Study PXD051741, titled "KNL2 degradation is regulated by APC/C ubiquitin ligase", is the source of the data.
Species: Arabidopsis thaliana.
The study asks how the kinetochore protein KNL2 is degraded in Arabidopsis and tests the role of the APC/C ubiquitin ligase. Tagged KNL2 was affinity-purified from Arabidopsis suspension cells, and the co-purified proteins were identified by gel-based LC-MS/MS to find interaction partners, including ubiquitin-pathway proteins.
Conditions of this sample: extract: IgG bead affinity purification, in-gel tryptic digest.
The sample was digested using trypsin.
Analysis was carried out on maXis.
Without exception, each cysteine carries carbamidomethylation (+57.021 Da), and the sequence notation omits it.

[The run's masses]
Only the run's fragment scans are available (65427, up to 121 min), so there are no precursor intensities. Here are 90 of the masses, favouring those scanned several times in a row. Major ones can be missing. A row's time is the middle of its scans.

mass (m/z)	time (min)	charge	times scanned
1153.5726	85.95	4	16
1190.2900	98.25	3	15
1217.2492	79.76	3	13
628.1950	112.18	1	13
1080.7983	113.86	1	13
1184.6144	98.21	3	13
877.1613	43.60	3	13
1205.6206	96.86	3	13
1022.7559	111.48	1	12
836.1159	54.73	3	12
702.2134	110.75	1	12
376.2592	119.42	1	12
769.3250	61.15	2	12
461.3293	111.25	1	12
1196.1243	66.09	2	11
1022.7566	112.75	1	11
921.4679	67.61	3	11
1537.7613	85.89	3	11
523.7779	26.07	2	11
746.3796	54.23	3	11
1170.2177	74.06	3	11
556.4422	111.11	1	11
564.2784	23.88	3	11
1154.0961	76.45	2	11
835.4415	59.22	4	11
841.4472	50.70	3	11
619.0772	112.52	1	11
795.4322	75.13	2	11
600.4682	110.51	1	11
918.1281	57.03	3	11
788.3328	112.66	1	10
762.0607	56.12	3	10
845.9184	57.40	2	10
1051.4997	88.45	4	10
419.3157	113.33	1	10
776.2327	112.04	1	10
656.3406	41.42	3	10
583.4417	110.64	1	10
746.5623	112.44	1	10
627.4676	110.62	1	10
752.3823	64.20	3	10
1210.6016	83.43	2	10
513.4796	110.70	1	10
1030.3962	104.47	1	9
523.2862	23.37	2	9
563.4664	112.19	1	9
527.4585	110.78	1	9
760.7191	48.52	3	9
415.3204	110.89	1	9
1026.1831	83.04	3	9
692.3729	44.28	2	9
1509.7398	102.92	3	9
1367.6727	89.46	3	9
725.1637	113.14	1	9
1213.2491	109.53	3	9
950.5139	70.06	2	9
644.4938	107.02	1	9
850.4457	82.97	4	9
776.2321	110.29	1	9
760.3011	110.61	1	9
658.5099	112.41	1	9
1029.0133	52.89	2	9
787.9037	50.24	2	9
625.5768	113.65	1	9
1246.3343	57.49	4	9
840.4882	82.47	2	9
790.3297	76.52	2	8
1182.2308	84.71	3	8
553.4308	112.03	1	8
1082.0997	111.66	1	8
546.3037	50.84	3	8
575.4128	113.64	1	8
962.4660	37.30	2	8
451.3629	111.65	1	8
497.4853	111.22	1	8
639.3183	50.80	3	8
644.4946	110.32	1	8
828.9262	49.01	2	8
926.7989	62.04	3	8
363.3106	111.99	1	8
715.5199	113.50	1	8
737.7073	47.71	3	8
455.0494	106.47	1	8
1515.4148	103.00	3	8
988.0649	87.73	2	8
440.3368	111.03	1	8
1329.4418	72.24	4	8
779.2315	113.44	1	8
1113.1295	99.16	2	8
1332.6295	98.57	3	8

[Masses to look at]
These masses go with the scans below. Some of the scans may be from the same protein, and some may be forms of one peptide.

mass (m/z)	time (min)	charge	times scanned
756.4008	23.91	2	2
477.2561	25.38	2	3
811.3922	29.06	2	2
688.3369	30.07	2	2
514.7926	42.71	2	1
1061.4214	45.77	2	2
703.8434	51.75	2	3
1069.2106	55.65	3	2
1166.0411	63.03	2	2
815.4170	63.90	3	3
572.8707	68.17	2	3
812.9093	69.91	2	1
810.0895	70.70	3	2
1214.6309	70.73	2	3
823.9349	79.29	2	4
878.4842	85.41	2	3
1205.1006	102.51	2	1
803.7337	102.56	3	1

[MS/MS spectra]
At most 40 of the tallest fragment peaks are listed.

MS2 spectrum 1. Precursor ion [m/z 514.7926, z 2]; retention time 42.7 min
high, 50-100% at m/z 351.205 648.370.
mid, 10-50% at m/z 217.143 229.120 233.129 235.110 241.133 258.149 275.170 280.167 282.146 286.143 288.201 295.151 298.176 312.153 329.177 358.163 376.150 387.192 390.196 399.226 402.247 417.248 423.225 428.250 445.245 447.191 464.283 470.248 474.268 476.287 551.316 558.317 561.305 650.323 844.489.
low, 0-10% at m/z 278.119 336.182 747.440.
Peptide call: SPPVPSLFGK
P(correct): 99%
Identified fragments: 648.370 (y6) | 351.205 (y3) | 298.176 (int PSL) | 280.167 (int PSL-H2O) | 844.489 (y8) | 551.316 (y5) | 282.146 (b3) | 464.283 (y4) | 445.245 (int PSLF) | 747.440 (y7)

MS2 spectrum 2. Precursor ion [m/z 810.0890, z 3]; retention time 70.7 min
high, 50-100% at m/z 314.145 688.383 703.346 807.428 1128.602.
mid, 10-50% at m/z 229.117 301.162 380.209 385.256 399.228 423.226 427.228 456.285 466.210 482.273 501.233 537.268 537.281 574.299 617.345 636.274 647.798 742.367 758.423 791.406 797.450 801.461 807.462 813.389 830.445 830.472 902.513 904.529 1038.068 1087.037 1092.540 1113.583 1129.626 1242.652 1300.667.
Peptide call: GQQIFESPISVNPETIATMLPR
P(correct): 99%
Identified fragments: 688.383 (y6) | 1128.602 (y10) | 314.145 (b3) | 703.346 (b6) | 385.256 (y3) | 427.228 (b4) | 902.513 (y8) | 1242.652 (y11) | 617.345 (y5) | 801.461 (y7) | 1300.667 (b12) | 1113.583 (y20-NH3 2+) | 574.299 (b5)

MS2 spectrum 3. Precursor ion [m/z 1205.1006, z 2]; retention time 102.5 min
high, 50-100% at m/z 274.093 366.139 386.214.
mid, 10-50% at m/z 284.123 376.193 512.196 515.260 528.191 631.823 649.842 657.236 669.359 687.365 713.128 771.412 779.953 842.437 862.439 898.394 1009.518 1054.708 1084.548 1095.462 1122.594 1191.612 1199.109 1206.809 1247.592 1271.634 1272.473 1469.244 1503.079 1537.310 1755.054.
Peptide call: TLVDEEELMNLLFSFLEPNR
P(correct): 75%
Close rivals: TLVEDEELMNLLFSFLEPNR (10%)
The fragments do not clearly separate these candidates.
Identified fragments under the best match: 386.214 (y3) | 515.260 (y4) | 1009.518 (y8) | 862.439 (y7) | 1122.594 (y9)

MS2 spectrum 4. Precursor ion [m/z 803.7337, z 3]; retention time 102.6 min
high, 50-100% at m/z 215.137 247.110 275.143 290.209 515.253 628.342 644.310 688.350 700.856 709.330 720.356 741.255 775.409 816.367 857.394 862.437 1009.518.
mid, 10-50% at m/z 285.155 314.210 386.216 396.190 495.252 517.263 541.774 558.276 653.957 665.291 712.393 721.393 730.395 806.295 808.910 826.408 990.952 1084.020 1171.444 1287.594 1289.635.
Peptide call: TLVDEEELMNLLFSFLEPNR
P(correct): 65%
Close rivals: TLVEDEELMNLLFSFLEPNR (20%)
The fragments do not clearly separate these candidates.
Identified fragments under the best match: 1009.518 (y8) | 862.437 (y7) | 628.342 (y5) | 775.409 (y6) | 816.367 (b7) | 215.137 (b2) | 515.253 (y4) | 558.276 (b5) | 386.216 (y3) | 314.210 (b3) | 1287.594 (b11)

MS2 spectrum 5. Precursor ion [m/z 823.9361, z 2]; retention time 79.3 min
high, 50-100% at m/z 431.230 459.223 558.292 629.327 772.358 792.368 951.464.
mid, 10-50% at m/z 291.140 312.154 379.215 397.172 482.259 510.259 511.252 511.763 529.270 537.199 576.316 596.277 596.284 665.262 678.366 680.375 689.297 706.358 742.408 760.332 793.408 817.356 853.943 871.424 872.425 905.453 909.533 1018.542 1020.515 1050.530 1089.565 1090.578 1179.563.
Peptide call: (+26)-LGDFVALLNVTSDEK
P(correct): 40%
Identified fragments: 558.292 (b5) | 459.223 (b4) | 629.327 (b6) | 431.230 (a4) | 792.368 (y7) | 905.453 (y8) | 1018.542 (y9) | 312.154 (b3) | 1090.578 (y10 M+1) | 742.408 (b7) | 1089.565 (y10)

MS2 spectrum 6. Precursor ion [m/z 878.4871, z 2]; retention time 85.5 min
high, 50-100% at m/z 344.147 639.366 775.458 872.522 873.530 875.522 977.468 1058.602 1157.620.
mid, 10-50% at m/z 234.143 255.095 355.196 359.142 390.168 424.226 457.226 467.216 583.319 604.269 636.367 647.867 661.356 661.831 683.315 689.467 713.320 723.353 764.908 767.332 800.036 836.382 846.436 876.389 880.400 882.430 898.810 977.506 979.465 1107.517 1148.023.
Peptide call: DLDLIQWPPFLLASK
P(correct): 90%
Identified fragments: 344.147 (b3) | 1058.602 (y9) | 872.522 (y8) | 775.458 (y7) | 457.226 (b4) | 234.143 (y2)

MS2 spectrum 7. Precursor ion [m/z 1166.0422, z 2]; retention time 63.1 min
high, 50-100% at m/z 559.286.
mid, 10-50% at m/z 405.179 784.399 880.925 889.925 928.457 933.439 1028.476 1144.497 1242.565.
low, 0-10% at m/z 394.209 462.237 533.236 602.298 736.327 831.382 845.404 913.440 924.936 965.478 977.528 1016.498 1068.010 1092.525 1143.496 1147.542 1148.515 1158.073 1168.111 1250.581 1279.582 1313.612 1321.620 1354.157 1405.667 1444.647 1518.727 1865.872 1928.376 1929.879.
Peptide call: no confident match

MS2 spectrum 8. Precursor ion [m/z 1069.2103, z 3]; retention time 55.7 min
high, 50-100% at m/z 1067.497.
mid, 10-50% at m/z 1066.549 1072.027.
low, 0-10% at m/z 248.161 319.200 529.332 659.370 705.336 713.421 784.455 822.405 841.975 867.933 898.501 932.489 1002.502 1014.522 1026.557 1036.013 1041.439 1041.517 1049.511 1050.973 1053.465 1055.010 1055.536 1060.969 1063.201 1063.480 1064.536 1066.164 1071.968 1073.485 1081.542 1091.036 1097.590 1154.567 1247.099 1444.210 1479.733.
Peptide call: LSPSNSLEVHANAAETLCTIAQNAPSPLATK
P(correct): 90%
Identified fragments: 713.421 (y7) | 1247.099 (b24 2+) | 319.200 (y3) | 784.455 (y8) | 1097.590 (y11) | 1063.201 (prec-H2O 3+) | 529.332 (y5) | 1479.733 (b29 2+) | 1154.567 (b22 2+) | 1444.210 (b28 2+) | 1026.557 (y10) | 1036.013 (y20 2+) | 1081.542 (b21-H2O 2+) | 898.501 (y9) | 1055.010 (b20 2+) | 867.933 (b17 2+) | 1002.502 (y29 3+) | 248.161 (y2) | 1064.536 (b10)

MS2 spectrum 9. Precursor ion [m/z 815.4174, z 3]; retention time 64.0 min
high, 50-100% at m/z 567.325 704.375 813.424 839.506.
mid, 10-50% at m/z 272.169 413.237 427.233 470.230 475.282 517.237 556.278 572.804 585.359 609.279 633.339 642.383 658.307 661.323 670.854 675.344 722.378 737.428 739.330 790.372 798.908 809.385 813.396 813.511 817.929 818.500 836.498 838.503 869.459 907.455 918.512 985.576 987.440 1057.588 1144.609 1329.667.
Against scan 2, the neutral mass is about 15.99 Da heavier. Recurring here: that scan's b4. Shifted by that mass: that scan's y5 to 633.339, y6 to 704.375, y8 to 918.512, y10 to 1144.609.
Peptide call: GQQIFESPISVNPETIATM(ox)LPR
P(correct): 90%
Identified fragments: 704.375 (y6) | 572.804 (y10 2+) | 1144.609 (y10) | 670.854 (y12-NH3 2+) | 556.278 (b5-H2O) | 790.372 (b7) | 272.169 (y2) | 633.339 (y5) | 918.512 (y8) | 427.233 (b4)

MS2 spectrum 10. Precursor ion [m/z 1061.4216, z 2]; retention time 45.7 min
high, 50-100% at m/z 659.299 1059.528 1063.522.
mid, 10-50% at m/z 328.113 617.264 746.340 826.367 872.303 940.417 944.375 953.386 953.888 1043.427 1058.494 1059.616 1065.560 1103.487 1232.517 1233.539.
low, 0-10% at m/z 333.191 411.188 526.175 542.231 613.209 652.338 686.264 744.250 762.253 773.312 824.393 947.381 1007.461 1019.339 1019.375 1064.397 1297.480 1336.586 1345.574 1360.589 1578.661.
Peptide call: ESPDDSMQEYNDTNYWK
P(correct): 99%
Identified fragments: 1103.487 (y8) | 953.888 (y15 2+ M+1) | 953.386 (y15 2+) | 826.367 (y6) | 940.417 (y7) | 328.113 (int PDD) | 1232.517 (y9) | 944.375 (y15-H2O 2+) | 872.303 (b8-H2O) | 333.191 (y2) | 1578.661 (y12) | 1360.589 (y10) | 744.250 (b7-H2O) | 762.253 (b7) | 526.175 (b5-H2O) | 1019.375 (b9) | 613.209 (b6-H2O)

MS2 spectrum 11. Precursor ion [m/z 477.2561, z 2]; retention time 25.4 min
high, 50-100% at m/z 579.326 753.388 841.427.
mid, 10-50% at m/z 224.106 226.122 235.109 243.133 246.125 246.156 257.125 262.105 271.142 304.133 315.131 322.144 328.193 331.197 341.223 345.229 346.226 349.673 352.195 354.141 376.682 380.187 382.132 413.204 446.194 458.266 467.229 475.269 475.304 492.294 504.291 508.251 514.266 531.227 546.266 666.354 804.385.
Peptide call: LSSSSFVAR
P(correct): 99%
Identified fragments: 753.388 (y7) | 579.326 (y5) | 666.354 (y6) | 475.269 (y4-NH3) | 345.229 (y3) | 492.294 (y4) | 262.105 (int SSS) | 328.193 (y3-NH3) | 246.156 (y2)

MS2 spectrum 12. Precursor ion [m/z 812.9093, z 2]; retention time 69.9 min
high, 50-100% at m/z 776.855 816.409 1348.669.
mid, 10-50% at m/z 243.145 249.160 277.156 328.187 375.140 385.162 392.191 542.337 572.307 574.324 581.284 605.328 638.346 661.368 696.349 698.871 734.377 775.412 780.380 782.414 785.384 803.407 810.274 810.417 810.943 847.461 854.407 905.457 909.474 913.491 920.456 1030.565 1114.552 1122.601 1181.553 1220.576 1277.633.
Peptide call: YLADSDLLEMIVDK
P(correct): 90%
Identified fragments: 1348.669 (y12) | 249.160 (a2) | 1277.633 (y11) | 734.377 (y6) | 277.156 (b2) | 847.461 (y7) | 328.187 (int IVD) | 605.328 (y5)

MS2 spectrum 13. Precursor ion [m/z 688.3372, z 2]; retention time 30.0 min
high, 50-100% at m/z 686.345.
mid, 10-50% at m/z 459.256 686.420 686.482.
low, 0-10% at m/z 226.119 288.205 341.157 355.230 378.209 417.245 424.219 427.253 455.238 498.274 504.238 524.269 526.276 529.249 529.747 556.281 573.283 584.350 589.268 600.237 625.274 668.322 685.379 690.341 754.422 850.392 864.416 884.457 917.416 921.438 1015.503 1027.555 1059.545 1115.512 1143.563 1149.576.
Peptide call: IFGHAFEDPQSK
P(correct): 90%
Identified fragments: 459.256 (y4) | 917.416 (b8) | 850.392 (y7) | 921.438 (y8) | 526.276 (b5) | 529.747 (y9 2+) | 455.238 (b4) | 1115.512 (y10)

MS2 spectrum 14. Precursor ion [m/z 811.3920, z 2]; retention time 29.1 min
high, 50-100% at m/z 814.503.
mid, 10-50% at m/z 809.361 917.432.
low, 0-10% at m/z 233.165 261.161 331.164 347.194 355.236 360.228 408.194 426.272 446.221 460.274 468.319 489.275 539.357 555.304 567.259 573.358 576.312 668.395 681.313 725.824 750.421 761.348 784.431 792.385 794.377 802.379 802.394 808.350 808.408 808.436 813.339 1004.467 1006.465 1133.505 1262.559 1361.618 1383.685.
Peptide call: FIVEESPEDADSKR
P(correct): 99%
Identified fragments: 917.432 (y8) | 681.313 (y12 2+) | 1361.618 (y12) | 1004.467 (y9) | 1133.505 (y10) | 261.161 (b2) | 802.379 (prec-H2O 2+) | 233.165 (a2) | 576.312 (y5) | 489.275 (b4) | 360.228 (b3) | 1262.559 (y11) | 331.164 (int DSK) | 802.394 (b7) | 567.259 (y10 2+)

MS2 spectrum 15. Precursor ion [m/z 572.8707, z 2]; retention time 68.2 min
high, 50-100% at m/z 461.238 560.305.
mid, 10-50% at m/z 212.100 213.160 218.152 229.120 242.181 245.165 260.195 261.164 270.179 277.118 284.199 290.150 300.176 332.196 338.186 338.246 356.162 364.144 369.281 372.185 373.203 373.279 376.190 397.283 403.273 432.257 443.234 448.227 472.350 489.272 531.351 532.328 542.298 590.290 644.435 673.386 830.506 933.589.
Peptide call: IVEFIAVLLK
P(correct): 90%
Identified fragments: 673.386 (b6) | 373.279 (y3) | 472.350 (y4) | 213.160 (b2) | 260.195 (y2) | 489.272 (b4)

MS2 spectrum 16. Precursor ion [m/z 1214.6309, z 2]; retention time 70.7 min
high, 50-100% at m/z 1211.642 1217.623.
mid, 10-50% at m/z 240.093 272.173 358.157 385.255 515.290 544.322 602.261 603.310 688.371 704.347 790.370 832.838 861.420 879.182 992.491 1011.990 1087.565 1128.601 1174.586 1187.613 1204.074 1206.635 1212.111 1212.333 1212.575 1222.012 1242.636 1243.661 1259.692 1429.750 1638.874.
Same neutral mass as scan 2, in a different charge state and at about the same time. The peaks in common include that scan's y3, y6, y10 and y11.
Peptide call: GQQIFESPISVNPETIATMLPR
P(correct): 90%
Identified fragments: 1242.636 (y11) | 790.370 (b7) | 1638.874 (y15) | 272.173 (y2) | 385.255 (y3) | 1128.601 (y10) | 688.371 (y6) | 992.491 (y18-H2O 2+)

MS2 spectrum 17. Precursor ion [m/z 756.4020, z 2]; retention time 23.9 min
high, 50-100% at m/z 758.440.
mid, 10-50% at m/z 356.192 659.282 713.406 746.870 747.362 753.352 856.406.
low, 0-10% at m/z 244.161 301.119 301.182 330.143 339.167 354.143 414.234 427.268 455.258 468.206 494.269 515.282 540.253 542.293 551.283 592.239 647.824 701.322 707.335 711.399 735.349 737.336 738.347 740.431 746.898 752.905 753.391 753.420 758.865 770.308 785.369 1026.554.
Peptide call: unassigned

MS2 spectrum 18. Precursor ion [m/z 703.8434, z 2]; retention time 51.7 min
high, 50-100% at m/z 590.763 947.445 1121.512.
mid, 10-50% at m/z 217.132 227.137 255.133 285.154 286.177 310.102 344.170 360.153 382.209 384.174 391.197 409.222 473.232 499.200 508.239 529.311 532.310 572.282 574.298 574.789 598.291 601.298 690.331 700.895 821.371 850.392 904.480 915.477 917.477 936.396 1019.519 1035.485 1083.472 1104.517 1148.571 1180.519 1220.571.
Peptide call: SVVSSPFMYSFR
P(correct): 99%
Identified fragments: 947.445 (y7) | 1121.512 (y9) | 1220.571 (y10) | 572.282 (y4) | 286.177 (b3) | 409.222 (y3) | 850.392 (y6)

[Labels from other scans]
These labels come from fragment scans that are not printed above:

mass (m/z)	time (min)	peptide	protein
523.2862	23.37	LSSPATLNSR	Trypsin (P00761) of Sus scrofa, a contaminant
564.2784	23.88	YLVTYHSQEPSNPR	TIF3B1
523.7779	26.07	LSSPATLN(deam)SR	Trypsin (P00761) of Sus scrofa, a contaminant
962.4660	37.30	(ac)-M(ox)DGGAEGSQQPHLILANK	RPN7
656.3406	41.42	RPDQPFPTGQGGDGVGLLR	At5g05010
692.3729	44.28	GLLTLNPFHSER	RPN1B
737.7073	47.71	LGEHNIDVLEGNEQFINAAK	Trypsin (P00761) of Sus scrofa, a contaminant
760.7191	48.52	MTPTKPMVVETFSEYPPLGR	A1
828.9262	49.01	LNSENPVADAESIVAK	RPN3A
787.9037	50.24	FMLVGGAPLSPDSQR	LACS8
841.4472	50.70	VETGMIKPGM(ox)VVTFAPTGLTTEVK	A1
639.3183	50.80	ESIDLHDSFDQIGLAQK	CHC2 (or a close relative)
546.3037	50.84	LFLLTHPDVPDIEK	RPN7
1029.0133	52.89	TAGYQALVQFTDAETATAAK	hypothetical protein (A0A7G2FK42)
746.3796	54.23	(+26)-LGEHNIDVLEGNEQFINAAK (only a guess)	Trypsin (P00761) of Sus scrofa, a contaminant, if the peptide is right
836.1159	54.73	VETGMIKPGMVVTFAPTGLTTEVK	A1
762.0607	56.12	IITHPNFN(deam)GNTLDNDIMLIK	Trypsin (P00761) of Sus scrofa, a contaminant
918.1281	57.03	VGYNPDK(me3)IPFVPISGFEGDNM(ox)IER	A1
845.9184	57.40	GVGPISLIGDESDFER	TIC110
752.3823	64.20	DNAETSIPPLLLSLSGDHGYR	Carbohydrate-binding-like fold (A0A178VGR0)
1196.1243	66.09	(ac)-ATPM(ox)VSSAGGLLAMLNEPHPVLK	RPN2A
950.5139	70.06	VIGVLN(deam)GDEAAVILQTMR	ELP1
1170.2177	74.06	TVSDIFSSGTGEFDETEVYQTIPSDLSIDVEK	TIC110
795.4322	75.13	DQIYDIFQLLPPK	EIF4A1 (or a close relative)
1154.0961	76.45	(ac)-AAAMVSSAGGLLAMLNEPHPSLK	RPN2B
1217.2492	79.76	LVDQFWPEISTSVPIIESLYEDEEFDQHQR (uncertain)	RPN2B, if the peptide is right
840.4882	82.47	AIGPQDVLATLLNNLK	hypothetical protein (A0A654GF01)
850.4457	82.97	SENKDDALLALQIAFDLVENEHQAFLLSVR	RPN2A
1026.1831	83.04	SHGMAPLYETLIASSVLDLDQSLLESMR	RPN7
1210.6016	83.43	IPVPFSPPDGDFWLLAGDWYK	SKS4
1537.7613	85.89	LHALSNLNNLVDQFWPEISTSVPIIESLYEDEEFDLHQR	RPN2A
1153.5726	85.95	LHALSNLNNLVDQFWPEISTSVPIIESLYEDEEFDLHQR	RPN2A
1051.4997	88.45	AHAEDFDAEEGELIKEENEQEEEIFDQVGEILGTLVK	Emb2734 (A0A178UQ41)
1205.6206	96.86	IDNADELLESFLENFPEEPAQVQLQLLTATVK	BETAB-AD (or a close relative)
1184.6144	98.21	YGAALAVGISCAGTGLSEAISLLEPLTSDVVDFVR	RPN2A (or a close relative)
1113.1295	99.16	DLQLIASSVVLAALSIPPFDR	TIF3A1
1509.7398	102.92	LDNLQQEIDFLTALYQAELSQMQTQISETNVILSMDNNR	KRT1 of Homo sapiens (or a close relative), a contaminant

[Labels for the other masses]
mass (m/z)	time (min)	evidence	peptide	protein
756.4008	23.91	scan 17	no label	-
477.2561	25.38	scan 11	LSSSSFVAR	SIT4 phosphatase-associated family protein (F4J5I0)
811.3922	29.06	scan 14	FIVEESPEDADSKR	SIT4 phosphatase-associated family protein (F4J5I0)
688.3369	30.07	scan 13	IFGHAFEDPQSK	SIT4 phosphatase-associated family protein (F4J5I0)
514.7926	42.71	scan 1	SPPVPSLFGK	SIT4 phosphatase-associated family protein (F4J5I0)
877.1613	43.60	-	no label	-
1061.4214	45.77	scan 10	ESPDDSMQEYNDTNYWK	SIT4 phosphatase-associated family protein (F4J5I0)
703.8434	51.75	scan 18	SVVSSPFMYSFR	SIT4 phosphatase-associated family protein (F4J5I0)
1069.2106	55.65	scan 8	LSPSNSLEVHANAAETLCTIAQNAPSPLATK	SIT4 phosphatase-associated family protein (F4J5I0)
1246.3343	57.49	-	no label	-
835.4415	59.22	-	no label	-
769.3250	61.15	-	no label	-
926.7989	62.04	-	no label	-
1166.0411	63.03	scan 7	no label	-
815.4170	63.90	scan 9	GQQIFESPISVNPETIATM(ox)LPR	SIT4 phosphatase-associated family protein (F4J5I0)
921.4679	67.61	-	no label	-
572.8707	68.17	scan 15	IVEFIAVLLK	SIT4 phosphatase-associated family protein (F4J5I0)
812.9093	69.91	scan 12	YLADSDLLEMIVDK	a variant or close relative of SIT4 phosphatase-associated family protein (F4J5I0)
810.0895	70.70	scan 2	GQQIFESPISVNPETIATMLPR	SIT4 phosphatase-associated family protein (F4J5I0)
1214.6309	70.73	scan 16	GQQIFESPISVNPETIATMLPR	SIT4 phosphatase-associated family protein (F4J5I0)
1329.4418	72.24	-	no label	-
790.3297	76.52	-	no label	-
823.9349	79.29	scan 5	(+26)-LGDFVALLNVTSDEK (only a guess)	SIT4 phosphatase-associated family protein (F4J5I0), if the peptide is right
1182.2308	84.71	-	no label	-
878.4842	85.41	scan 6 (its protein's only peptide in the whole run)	DLDLIQWPPFLLASK	CALS3 (rests on one peptide)
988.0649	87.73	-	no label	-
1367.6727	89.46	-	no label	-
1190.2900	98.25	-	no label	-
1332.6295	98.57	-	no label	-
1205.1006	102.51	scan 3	TLVDEEELMNLLFSFLEPNR (uncertain)	SIT4 phosphatase-associated family protein (F4J5I0), if the peptide is right
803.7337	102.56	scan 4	TLVDEEELMNLLFSFLEPNR (uncertain)	SIT4 phosphatase-associated family protein (F4J5I0), if the peptide is right
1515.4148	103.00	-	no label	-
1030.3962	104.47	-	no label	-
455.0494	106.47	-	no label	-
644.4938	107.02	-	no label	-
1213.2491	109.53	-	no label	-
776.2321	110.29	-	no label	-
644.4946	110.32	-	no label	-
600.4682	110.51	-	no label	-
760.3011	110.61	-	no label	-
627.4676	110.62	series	probably a PEG-type polymer or detergent, one of a series with steps of C2H4O	-
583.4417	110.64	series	probably a PEG-type polymer or detergent, one of a series with steps of C2H4O	-
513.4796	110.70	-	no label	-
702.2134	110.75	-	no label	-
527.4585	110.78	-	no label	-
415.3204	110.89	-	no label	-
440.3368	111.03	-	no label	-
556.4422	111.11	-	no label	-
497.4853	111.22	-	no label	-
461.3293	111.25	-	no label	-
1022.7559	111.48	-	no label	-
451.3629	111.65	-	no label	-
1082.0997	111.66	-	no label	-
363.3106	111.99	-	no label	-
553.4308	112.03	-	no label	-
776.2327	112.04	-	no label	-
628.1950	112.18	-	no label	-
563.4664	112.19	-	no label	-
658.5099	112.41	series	probably a PEG-type polymer or detergent, one of a series with steps of C2H4O	-
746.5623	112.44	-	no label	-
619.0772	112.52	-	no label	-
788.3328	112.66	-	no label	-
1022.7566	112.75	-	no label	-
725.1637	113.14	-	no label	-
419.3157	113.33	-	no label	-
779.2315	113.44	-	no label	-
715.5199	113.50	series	probably a PEG-type polymer or detergent, one of a series with steps of C2H4O	-
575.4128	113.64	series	probably a PEG-type polymer or detergent, one of a series with steps of C2H4O	-
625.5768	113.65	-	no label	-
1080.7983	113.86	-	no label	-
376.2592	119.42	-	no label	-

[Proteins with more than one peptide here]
- Scans 1, 2, 8, 9, 10, 11, 12, 13, 14, 15, 16 and 18: 10 peptides of SIT4 phosphatase-associated family protein (At3g45190, F4J5I0) or of its close relatives. Scans 3, 4 and 5 may belong here too.